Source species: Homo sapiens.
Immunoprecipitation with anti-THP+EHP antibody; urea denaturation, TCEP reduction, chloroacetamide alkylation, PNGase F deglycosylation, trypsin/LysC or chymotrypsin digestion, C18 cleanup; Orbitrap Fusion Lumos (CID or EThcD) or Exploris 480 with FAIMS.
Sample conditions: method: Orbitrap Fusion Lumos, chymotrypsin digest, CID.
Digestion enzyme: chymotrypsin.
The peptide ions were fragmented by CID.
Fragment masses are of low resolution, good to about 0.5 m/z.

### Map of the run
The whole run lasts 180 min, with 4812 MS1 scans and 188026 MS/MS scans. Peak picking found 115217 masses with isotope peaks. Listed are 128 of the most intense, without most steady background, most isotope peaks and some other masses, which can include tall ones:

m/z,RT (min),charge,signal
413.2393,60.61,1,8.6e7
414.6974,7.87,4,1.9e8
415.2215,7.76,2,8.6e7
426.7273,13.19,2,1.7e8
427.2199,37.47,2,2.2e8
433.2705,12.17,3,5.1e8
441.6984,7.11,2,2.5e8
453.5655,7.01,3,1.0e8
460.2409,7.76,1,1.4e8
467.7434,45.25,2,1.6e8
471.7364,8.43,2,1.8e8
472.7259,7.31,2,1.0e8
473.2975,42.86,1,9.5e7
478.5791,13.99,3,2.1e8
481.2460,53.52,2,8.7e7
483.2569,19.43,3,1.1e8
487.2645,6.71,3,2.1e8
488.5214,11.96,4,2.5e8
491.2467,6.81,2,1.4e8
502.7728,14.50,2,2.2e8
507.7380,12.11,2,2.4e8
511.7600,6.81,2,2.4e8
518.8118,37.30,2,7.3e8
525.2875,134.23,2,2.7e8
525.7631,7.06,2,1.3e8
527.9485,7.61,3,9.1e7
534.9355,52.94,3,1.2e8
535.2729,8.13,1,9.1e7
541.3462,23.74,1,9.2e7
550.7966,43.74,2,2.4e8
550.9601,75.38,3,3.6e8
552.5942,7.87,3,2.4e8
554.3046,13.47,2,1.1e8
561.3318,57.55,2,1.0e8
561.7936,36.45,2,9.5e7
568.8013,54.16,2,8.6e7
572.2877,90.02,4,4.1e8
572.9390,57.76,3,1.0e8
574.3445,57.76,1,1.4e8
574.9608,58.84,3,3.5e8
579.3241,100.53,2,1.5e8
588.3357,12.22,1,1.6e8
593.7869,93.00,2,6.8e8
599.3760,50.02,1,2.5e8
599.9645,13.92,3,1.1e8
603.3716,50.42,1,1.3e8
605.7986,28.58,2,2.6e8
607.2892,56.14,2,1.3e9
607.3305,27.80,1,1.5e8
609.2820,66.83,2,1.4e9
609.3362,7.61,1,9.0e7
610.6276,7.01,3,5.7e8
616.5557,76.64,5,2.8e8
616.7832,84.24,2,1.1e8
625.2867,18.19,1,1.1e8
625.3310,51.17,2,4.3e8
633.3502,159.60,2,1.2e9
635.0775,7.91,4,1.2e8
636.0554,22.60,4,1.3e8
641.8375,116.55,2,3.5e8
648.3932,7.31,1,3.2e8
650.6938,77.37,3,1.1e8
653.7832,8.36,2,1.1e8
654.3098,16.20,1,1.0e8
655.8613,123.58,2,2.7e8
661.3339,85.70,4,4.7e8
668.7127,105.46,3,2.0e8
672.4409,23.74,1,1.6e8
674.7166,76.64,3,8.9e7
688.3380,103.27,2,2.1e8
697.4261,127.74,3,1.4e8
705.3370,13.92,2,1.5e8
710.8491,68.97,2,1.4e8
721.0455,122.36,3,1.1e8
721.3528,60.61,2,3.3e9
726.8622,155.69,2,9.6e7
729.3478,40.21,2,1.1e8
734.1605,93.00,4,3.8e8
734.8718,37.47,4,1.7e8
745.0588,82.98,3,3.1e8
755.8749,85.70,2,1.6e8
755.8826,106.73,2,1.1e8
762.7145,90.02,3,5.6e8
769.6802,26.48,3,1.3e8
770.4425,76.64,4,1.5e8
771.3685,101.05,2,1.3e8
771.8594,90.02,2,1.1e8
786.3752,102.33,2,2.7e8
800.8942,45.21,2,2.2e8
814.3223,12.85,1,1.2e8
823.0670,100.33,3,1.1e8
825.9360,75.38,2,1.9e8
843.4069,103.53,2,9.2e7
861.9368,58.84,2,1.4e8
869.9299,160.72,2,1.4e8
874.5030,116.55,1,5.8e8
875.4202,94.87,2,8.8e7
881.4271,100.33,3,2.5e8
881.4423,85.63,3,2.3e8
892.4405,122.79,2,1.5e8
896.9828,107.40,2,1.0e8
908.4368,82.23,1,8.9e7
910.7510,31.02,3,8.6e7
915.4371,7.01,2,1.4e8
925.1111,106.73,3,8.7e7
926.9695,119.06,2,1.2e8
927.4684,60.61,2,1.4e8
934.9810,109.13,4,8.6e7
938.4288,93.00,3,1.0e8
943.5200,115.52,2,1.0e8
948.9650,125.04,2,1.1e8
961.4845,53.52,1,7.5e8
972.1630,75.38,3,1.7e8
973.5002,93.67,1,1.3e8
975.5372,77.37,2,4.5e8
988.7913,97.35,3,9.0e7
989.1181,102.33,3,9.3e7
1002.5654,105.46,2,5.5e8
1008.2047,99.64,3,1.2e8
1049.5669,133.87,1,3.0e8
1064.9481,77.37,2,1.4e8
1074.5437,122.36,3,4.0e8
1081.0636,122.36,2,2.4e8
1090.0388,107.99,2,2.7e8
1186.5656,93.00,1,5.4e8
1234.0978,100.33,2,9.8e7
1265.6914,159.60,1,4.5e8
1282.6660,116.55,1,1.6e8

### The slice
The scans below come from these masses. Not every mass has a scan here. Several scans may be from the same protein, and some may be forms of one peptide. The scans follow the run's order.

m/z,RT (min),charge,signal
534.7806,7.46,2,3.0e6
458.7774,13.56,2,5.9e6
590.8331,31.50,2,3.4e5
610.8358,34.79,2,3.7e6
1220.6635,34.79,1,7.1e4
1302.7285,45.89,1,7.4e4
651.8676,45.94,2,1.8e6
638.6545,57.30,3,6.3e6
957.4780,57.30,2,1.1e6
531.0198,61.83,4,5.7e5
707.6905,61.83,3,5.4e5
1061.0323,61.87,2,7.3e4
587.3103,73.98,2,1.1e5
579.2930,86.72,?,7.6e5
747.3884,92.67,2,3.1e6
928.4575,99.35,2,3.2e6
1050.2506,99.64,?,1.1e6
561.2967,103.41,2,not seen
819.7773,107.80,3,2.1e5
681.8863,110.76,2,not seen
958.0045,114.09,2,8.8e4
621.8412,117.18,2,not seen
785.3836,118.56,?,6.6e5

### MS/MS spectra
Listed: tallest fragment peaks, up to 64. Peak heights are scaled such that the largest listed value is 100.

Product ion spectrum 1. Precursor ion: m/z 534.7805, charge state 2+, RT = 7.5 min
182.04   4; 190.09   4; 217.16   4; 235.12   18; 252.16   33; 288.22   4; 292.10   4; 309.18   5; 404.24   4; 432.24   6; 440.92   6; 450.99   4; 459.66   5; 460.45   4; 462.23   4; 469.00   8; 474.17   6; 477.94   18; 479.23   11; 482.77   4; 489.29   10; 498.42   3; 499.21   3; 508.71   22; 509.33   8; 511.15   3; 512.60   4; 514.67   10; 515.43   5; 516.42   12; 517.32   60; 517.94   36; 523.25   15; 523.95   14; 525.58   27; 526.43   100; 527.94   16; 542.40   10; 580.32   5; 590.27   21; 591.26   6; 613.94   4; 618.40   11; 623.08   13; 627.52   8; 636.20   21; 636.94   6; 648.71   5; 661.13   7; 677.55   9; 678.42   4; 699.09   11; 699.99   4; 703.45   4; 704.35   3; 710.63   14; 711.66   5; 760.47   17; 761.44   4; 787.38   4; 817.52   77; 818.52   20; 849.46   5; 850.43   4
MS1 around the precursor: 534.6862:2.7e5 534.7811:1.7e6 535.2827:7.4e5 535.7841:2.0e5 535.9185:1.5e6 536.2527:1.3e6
Proposed peptide: NHGGITGSRGL (prob. 0.99)
What each peak is:
y9	817.52
b2	252.16
y6	590.27
y9 isotope	818.52
y10^2+	477.94
b2-NH3	235.12
y8	760.47
b5	479.23
y5	489.29
y6 isotope	591.26
y4	432.24
b6	580.32
b3	309.18
y8 isotope	761.44
y7	703.45
b3-NH3	292.10
b5-NH3	462.23

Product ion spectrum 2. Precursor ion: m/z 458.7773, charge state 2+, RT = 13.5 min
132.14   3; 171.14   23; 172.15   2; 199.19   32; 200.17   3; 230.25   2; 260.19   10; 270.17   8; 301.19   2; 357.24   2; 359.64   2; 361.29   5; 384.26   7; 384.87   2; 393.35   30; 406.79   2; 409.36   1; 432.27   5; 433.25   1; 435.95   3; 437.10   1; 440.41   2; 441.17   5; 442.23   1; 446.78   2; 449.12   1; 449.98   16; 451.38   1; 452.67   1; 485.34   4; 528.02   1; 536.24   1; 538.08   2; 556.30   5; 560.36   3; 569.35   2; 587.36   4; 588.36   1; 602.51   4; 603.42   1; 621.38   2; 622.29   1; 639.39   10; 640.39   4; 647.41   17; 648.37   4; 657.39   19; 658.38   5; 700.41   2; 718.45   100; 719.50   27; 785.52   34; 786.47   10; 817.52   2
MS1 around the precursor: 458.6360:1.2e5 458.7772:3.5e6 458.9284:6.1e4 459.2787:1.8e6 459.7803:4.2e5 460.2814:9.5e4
Proposed peptide: VVASQATKL (prob. 0.99)
What each peak is:
y7	718.45
b8	785.52
b2	199.19
b8^2+	393.35
y7 isotope	719.50
a2	171.14
b7	657.39
y6	647.41
precursor-H2O^2+	449.98
b7-H2O	639.39
y2	260.19
b8 isotope	786.47
b3	270.17
y4	432.27
b6	556.30
y3	361.29
b7 isotope	658.38
b5	485.34
y6 isotope	648.37
y1	132.14
y5	560.36
b4	357.24
y8	817.52
y4 isotope	433.25

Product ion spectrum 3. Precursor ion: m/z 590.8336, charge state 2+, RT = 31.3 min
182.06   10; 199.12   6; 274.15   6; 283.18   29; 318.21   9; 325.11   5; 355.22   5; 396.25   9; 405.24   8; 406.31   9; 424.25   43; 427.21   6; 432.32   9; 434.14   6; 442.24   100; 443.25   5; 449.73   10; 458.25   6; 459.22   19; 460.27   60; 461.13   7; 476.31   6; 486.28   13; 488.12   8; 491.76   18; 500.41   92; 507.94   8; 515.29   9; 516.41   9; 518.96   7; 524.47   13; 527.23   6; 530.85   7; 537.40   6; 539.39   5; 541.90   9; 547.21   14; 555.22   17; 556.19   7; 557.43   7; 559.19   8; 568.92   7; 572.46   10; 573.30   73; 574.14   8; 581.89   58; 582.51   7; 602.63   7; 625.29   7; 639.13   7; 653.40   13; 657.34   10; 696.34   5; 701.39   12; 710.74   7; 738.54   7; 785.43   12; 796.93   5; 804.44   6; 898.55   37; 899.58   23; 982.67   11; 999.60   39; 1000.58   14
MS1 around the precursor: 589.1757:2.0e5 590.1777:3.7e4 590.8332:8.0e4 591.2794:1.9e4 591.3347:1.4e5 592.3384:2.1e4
Relative to scan 2, this peptide measures about 264.11 Da heavier. Recurring here: scan 2's b2, b7 and b8. Shifted by that mass: that scan's y1 to 396.25 (y3 here), y2 to 524.47 (y4 here), y3 to 625.29 (y5 here), y4 to 696.34 (y6 here).
Proposed peptide: VVASQATKLTY (prob. 0.99)
What each peak is:
b10^2+	500.41
precursor-H2O^2+	581.89
b10	999.60
b9	898.55
y2	283.18
b9 isotope	899.58
b10 isotope	1000.58
y4	524.47
b8	785.43
y9 or b10-NH3	982.67
b7	657.34
y1	182.06
y3	396.25
y5	625.29
b2	199.12
b6-NH3	539.39
y6	696.34

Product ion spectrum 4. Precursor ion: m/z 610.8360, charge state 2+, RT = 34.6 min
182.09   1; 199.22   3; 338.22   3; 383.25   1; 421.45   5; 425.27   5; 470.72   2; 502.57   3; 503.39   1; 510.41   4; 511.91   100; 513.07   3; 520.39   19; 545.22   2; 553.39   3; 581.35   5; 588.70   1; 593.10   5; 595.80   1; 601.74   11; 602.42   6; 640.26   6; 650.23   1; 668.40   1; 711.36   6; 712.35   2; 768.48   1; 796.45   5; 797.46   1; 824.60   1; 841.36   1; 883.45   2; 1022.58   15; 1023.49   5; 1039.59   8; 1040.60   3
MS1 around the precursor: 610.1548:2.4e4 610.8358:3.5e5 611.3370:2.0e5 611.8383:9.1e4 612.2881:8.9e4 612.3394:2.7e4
Proposed peptide: VVPTLASQSRY (prob. 0.99)
What each peak is:
y9^2+	511.91
b10^2+	520.39
y9	1022.58
precursor-H2O^2+	601.74
b10	1039.59
y5	640.26
y6	711.36
y9 isotope	1023.49
b6	581.35
b8	796.45
y3	425.27
b5	510.41
b2	199.22
y2	338.22
b10 isotope	1040.60
y6 isotope	712.35
b8 isotope	797.46
b7	668.40
y1	182.09

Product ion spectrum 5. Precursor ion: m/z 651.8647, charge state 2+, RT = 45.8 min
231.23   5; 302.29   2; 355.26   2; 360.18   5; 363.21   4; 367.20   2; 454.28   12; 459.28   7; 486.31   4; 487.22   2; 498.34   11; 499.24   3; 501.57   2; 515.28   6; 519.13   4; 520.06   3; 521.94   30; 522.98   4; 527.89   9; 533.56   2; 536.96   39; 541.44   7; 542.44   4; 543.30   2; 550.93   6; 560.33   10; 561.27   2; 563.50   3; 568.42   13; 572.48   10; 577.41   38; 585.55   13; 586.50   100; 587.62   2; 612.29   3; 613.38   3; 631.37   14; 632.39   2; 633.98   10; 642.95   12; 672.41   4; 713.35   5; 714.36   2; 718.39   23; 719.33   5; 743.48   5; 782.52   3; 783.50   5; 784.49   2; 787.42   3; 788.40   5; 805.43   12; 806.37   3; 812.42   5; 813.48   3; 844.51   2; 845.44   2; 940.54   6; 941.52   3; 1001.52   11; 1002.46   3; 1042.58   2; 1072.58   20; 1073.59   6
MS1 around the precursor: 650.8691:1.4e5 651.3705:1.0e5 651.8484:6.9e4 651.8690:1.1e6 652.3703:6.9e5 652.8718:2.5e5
Proposed peptide: SGSKVTASSPVAVL (prob. 0.99)
What each peak is:
b13^2+	586.50
b13-H2O^2+	577.41
b8	718.39
b12	1072.58
b7	631.37
y6	585.55
precursor-H2O^2+	642.95
b9	805.43
y5	498.34
b11	1001.52
b6	560.33
b5	459.28
b12 isotope	1073.59
y2	231.23
b8 isotope	719.33
b9-NH3	788.40
b4	360.18
y8	743.48
y7	672.41
b11 isotope	1002.46
b9 isotope	806.37
y5 isotope	499.24
b9-H2O	787.42
y3	302.29
y9	844.51
b6 isotope	561.27
b7 isotope	632.39
b6-NH3	543.30

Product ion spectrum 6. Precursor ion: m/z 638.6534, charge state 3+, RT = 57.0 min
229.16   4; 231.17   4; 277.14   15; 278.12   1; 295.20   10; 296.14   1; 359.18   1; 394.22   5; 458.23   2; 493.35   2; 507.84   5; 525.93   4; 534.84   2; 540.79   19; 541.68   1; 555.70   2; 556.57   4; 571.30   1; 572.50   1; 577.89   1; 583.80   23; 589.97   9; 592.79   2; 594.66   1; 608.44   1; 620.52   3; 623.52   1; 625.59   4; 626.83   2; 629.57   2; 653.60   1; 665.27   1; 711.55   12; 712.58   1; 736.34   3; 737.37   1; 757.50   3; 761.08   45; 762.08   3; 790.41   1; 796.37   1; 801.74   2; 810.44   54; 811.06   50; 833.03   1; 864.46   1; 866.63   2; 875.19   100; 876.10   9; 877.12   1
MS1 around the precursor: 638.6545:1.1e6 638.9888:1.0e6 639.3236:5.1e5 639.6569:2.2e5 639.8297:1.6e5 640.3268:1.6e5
Proposed peptide: NHGGITGSRGLQAGDVVEF (prob. 0.90)
What each peak is:
b18^2+	875.19
b17^2+	810.44
b16^2+	761.08
b18^3+	583.80
b17^3+	540.79
y2-H2O	277.14
b15^2+	711.55
y2	295.20
b12^2+	589.97
y3	394.22
b13^2+	625.59
b11^2+	525.93
y7	736.34
y7 isotope	737.37

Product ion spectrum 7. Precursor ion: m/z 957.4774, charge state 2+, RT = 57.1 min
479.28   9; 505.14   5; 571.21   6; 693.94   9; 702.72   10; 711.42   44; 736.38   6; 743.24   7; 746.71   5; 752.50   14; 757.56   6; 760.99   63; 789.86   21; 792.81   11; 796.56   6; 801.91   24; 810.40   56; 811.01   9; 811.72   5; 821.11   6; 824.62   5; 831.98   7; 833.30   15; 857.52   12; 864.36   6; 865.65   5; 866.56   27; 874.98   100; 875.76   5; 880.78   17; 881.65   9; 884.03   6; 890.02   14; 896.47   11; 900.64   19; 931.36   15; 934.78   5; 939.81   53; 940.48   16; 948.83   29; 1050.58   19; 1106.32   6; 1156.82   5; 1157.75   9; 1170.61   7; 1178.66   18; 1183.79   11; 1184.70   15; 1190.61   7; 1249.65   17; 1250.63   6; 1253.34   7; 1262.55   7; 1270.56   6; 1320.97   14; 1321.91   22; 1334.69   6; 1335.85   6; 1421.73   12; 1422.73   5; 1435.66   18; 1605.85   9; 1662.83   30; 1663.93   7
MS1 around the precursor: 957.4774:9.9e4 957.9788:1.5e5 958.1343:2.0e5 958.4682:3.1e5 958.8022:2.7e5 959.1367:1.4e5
The same neutral mass as scan 6, at another charge and at about the same time. Shared peaks include scan 6's b15^2+, b16^2+, b17^2+, b18^2+ and y7.
Proposed peptide: NHGGITGSRGLQAGDVVEF (prob. 0.99)
What each peak is:
b18^2+	874.98
b16^2+	760.99
b17^2+	810.40
b15^2+	711.42
y17	1662.83
precursor-H2O^2+	948.83
b11	1050.58
y18^2+	900.64
b12	1178.66
y14	1435.66
b13	1249.65
b15	1421.73
y16	1605.85
b5	479.28
y17^2+	831.98
y11	1190.61
y17 isotope	1663.93
y8	864.36
b13 isotope	1250.63
y13	1334.69
y7	736.38
y13 isotope	1335.85
b15 isotope	1422.73

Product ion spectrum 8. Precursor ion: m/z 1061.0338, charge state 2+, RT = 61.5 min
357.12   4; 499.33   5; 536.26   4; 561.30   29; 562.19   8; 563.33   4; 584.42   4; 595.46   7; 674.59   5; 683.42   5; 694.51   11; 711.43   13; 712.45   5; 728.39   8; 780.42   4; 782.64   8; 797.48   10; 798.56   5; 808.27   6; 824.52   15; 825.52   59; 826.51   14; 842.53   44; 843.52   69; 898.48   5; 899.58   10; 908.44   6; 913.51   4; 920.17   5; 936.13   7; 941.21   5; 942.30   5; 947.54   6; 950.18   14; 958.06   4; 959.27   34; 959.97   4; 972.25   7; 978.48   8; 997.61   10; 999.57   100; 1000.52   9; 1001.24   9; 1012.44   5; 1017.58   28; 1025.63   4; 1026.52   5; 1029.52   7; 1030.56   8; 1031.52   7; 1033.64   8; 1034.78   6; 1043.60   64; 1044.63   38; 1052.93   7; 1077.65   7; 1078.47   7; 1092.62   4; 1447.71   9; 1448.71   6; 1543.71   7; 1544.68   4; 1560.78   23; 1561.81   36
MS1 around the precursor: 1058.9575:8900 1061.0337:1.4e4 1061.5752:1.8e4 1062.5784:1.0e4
Proposed peptide: KHTTC[+57.0215]NHVVEQLLPTSAW (prob. 0.90)
What each peak is:
b17^2+	959.27
y5	561.30
b13	1560.78
b17-H2O^2+	950.18
b12	1447.71
y5 isotope	562.19
b8	978.48
b13-NH3	1543.71
b9	1077.65
b12 isotope	1448.71
y8-NH3	898.48
y9-H2O	1026.52
b13-NH3 isotope	1544.68

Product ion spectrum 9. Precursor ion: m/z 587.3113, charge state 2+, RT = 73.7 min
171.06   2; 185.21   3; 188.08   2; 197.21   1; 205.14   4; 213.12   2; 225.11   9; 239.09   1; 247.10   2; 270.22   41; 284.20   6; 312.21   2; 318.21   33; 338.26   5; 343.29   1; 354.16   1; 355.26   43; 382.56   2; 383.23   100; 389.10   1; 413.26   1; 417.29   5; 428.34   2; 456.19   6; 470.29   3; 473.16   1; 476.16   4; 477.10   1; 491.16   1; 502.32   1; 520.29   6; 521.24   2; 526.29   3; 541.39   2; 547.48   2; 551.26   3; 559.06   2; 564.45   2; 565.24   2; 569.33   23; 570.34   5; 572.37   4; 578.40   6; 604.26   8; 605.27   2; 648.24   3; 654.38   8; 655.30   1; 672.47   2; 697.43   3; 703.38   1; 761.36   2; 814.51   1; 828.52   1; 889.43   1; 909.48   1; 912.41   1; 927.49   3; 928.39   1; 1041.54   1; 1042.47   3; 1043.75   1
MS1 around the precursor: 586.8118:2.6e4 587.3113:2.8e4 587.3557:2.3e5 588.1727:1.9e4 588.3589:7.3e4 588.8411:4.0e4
Proposed peptide: NVAQLQSSVDL (prob. 0.90)
What each peak is:
b6	654.38
y5	520.29
precursor-H2O^2+	578.40
b5	526.29
b9	927.49
y6	648.24
b10	1042.47
y7	761.36
y5 isotope	521.24
b6 isotope	655.30
b9 isotope	928.39

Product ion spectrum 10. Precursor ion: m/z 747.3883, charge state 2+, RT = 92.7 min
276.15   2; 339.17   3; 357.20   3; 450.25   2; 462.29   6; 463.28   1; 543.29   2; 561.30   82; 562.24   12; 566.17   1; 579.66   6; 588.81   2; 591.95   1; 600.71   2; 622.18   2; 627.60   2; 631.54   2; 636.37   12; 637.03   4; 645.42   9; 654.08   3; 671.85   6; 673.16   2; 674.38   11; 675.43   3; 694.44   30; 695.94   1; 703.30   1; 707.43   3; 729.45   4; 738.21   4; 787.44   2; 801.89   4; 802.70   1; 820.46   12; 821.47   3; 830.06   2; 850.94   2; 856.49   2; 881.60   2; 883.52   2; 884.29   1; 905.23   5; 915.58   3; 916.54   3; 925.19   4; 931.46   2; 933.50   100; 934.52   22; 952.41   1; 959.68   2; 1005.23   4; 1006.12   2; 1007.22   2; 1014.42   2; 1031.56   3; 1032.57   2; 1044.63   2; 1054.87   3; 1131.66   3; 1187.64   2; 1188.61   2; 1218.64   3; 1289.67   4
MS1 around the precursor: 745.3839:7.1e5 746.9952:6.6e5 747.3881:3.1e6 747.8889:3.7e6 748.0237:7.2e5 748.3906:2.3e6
Against scan 8, this peptide measures about 627.29 Da lighter. Recurring here: scan 8's y5. Moved by the same mass, divided by the ion's charge: that scan's b12 to 820.46 (b7 here), b13 to 933.50 (b8 here), b17^2+ to 645.42 (b12^2+ here).
Proposed peptide: NHVVEQLLPTSAW (prob. 0.99)
What each peak is:
b8	933.50
y5	561.30
b8 isotope	934.52
b7	820.46
b12-H2O^2+	636.37
y6	674.38
b12^2+	645.42
b12	1289.67
b7 isotope	821.47
b11	1218.64
b10	1131.66
b6	707.43
y6 isotope	675.43
y9	1044.63
y5-H2O	543.29
y2	276.15

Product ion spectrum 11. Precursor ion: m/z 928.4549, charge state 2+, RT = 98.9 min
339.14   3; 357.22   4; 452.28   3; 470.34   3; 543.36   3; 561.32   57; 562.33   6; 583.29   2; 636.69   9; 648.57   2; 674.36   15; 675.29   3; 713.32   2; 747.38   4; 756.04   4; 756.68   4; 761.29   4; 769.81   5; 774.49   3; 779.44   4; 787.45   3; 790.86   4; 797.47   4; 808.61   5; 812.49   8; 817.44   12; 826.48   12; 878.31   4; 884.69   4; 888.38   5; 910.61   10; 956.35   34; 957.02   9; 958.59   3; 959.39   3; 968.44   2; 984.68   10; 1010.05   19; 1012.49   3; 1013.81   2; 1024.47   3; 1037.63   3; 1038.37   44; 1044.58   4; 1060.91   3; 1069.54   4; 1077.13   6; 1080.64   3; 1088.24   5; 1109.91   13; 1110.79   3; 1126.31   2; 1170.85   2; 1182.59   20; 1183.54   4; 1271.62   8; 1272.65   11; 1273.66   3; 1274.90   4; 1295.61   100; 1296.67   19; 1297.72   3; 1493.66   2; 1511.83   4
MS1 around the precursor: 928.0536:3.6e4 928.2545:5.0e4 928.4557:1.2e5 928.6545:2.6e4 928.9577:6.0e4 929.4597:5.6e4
Against scan 8, the neutral mass is about 265.16 Da lighter. The peaks in common include that scan's y5. Moved by the same mass, divided by the ion's charge: scan 8's b8 to 713.32 (b6 here), b9 to 812.49 (b7 here), b12 to 1182.59 (b10 here), b13 to 1295.61 (b11 here), b17^2+ to 826.48 (b15^2+ here).
Proposed peptide: TTC[+57.0215]NHVVEQLLPTSAW (prob. 0.99)
What each peak is:
b11	1295.61
y5	561.32
b10	1182.59
b11 isotope	1296.67
y6	674.36
b15^2+	826.48
b15-H2O^2+	817.44
b7	812.49
y5 isotope	562.33
y9	1044.58
b10 isotope	1183.54
b9	1069.54
y7	787.45
y6 isotope	675.29
y5-H2O	543.36
b6	713.32

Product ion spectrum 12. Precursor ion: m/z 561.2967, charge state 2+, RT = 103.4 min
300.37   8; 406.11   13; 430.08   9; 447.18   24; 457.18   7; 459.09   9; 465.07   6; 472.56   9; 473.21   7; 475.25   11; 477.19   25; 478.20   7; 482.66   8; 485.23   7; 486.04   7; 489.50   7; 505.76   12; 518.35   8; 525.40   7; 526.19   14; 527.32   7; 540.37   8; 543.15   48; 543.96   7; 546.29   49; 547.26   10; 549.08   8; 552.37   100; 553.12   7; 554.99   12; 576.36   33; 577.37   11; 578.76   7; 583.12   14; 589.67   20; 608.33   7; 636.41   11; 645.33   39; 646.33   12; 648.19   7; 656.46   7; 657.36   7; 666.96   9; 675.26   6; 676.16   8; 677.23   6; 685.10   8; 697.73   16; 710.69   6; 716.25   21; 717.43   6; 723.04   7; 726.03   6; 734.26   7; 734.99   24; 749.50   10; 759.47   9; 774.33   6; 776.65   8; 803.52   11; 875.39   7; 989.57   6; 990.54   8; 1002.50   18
Proposed peptide: DLAFVVASQAT (prob. 0.99)
What each peak is:
precursor-H2O^2+	552.37
b5	546.29
b6	645.33
y6	576.36
y5	477.19
b4	447.18
b7	716.25
b10	1002.50
y4	406.11
b6 isotope	646.33
b8	803.52
y6 isotope	577.37
b5 isotope	547.26
y7-H2O	657.36
y5 isotope	478.20
y9-H2O	875.39
y7	675.26
b7 isotope	717.43
y10-NH3	989.57

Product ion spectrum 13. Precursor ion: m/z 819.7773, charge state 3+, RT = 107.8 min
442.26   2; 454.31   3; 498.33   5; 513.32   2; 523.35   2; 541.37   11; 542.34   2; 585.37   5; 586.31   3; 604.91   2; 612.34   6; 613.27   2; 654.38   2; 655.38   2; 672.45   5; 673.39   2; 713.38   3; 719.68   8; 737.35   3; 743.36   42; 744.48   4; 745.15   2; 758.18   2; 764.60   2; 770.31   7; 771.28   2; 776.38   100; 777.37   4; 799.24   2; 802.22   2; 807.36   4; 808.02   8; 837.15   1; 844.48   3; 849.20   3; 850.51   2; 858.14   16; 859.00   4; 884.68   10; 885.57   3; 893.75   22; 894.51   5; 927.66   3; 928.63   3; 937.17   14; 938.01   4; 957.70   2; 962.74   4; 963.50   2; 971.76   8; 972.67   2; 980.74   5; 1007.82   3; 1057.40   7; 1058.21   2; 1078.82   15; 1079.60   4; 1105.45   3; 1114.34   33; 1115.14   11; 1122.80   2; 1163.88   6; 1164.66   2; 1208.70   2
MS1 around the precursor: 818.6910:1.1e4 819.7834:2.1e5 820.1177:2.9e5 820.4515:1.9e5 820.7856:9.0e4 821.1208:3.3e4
Relative to scan 5, the neutral mass is about 1154.60 Da heavier. Recurring here: that scan's y5, y6, y7, y8 and y9.
Proposed peptide: NVAQLQSSVDLSGSKVTASSPVAVL (prob. 0.98)
What each peak is:
y8	743.36
b23^2+	1114.34
b18^2+ or y19-H2O^2+	893.75
b17^2+	858.14
b22^2+	1078.82
b19^2+	937.17
b18-H2O^2+	884.68
b20-H2O^2+	971.76
y6	585.37
b20^2+	980.74
y7	672.45
y5	498.33
y8 isotope	744.48
y9	844.48
b9	927.66
y6 isotope	586.31
y23^2+	1122.80
y7 isotope	673.39

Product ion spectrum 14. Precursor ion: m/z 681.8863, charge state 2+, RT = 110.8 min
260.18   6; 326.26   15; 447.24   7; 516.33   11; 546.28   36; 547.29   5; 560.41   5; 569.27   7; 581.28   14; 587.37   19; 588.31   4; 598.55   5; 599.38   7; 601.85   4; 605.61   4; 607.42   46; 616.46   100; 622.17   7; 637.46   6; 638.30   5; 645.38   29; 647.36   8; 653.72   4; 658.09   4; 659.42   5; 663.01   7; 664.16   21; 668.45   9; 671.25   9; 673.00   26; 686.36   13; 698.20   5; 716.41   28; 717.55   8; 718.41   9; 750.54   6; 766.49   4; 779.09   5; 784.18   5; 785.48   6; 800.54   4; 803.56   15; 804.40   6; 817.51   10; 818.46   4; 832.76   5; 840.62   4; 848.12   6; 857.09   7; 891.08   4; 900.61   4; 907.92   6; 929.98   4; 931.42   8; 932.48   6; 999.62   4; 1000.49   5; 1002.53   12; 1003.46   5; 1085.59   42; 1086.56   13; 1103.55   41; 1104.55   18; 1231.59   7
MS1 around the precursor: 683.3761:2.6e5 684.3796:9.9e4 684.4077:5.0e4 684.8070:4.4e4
Against scan 12, the neutral mass is about 241.18 Da heavier. The peaks in common include scan 12's b4, b5, b6, b7, b8 and b10. Shifted by that mass: that scan's y4 to 647.36 (y6 here), y5 to 718.41 (y7 here), y6 to 817.51 (y8 here).
Proposed peptide: DLAFVVASQATKL (prob. 0.99)
What each peak is:
b12^2+	616.46
b12-H2O^2+	607.42
b11-H2O	1085.59
b11	1103.55
b5	546.28
b6	645.38
b7	716.41
precursor-H2O^2+	673.00
b11 isotope	1104.55
b8	803.56
b10	1002.53
y8	817.51
y7	718.41
b7 isotope	717.55
y6	647.36
b9	931.42
b4	447.24
b12	1231.59
b8-H2O	785.48
b9 isotope	932.48
y2	260.18
b8 isotope	804.40
y5	560.41
b5 isotope	547.29
b10 isotope	1003.46
y8 isotope	818.46
y8-NH3	800.54

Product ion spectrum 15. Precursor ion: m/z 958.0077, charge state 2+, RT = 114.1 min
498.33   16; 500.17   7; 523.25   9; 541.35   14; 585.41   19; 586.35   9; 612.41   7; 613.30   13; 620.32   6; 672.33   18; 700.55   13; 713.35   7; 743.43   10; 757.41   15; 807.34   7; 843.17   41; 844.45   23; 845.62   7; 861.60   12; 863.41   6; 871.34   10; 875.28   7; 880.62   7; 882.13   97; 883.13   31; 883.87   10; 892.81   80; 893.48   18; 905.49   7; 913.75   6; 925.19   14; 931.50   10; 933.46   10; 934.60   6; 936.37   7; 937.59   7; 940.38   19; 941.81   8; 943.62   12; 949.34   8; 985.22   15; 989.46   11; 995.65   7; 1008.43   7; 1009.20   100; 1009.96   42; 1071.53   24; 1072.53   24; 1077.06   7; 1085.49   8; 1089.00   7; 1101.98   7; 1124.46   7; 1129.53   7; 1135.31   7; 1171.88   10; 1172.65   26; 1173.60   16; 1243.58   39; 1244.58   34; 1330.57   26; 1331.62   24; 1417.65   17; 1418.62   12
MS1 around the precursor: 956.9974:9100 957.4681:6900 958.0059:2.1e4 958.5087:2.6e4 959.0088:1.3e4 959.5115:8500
Compared with scan 13, the neutral mass is about 542.31 Da lighter. The peaks in common include that scan's y5, y6, y7 and y8. Shifted by that mass, divided by the ion's charge: scan 13's b23^2+ to 843.17 (b18^2+ here).
Proposed peptide: [-17.0265]-QSSVDLSGSKVTASSPVAVL (prob. 0.99)
What each peak is:
b19^2+	892.81
b18^2+	843.17
b13	1243.58
b13 isotope	1244.58
b14	1330.57
b12	1172.65
b14 isotope	1331.62
b11 or y11	1071.53
y9 or b9	844.45
y6	585.41
y7	672.33
b15	1417.65
y5	498.33
b12 isotope	1173.60
b8	757.41
b6	613.30
b7 or b15-H2O^2+	700.55
y10	943.62
b15 isotope	1418.62
y8	743.43
y6 isotope	586.35
b5	500.17

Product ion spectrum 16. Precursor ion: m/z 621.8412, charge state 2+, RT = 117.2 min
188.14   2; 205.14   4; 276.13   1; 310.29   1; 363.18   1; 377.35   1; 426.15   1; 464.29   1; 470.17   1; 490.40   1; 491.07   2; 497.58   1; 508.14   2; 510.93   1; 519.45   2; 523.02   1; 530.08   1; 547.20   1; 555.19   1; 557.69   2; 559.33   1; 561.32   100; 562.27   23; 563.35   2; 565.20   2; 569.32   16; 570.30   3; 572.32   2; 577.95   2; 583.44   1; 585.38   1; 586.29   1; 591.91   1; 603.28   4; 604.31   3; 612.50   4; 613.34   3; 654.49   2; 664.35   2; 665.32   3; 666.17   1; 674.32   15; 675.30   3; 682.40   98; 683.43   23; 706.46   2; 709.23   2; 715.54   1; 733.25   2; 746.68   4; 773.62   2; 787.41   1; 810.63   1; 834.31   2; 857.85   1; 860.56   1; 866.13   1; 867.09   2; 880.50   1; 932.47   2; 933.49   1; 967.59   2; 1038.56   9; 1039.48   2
Against scan 10, this peptide measures about 251.09 Da lighter. Shared peaks include that scan's y5 and y6. Shifted by that mass: that scan's b7 to 569.32 (b5 here), b8 to 682.40 (b6 here), b11 to 967.59 (b9 here), b12 to 1038.56 (b10 here).
Proposed peptide: VVEQLLPTSAW (prob. 0.99)
What each peak is:
y5	561.32
b6	682.40
y5 isotope	562.27
b6 isotope	683.43
b5	569.32
y6	674.32
b10	1038.56
y1	205.14
y6 isotope	675.30
b5 isotope	570.30
b6-NH3	665.32
b10 isotope	1039.48
y1-NH3	188.14
b9	967.59
b6-NH3 isotope	666.17

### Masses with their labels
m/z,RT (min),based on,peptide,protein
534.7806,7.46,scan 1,NHGGITGSRGL,FCGBP
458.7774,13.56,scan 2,VVASQATKL,FCGBP
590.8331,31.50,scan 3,VVASQATKLTY,FCGBP
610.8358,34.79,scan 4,VVPTLASQSRY,FCGBP
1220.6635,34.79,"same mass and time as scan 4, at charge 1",VVPTLASQSRY,FCGBP
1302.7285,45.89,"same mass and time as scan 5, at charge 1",SGSKVTASSPVAVL,FCGBP
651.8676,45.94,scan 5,SGSKVTASSPVAVL,FCGBP
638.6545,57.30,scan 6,NHGGITGSRGLQAGDVVEF,FCGBP
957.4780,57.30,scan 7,NHGGITGSRGLQAGDVVEF,FCGBP
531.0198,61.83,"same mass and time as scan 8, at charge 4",KHTTC[+57.0215]NHVVEQLLPTSAW,FCGBP
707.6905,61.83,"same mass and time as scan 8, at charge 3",KHTTC[+57.0215]NHVVEQLLPTSAW,FCGBP
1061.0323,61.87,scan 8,KHTTC[+57.0215]NHVVEQLLPTSAW,FCGBP
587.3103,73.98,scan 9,NVAQLQSSVDL,FCGBP
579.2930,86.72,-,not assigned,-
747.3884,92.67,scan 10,NHVVEQLLPTSAW,FCGBP
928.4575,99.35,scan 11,TTC[+57.0215]NHVVEQLLPTSAW,FCGBP
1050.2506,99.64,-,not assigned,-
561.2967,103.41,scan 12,DLAFVVASQAT,FCGBP
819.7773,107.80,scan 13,NVAQLQSSVDLSGSKVTASSPVAVL,FCGBP
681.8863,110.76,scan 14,DLAFVVASQATKL,FCGBP
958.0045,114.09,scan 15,[-17.0265]-QSSVDLSGSKVTASSPVAVL,FCGBP
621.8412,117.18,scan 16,VVEQLLPTSAW,FCGBP
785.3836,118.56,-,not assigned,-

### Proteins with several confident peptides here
- Scans 1, 2, 3, 4, 5, 6, 7, 8, 9, 10, 11, 12, 13, 14, 15 and 16: 15 peptides of IgGFc-binding protein (FCGBP, Q9Y6R7). These scans cover residues 199-223, 231-248 and 253-297 of its 5405 residues.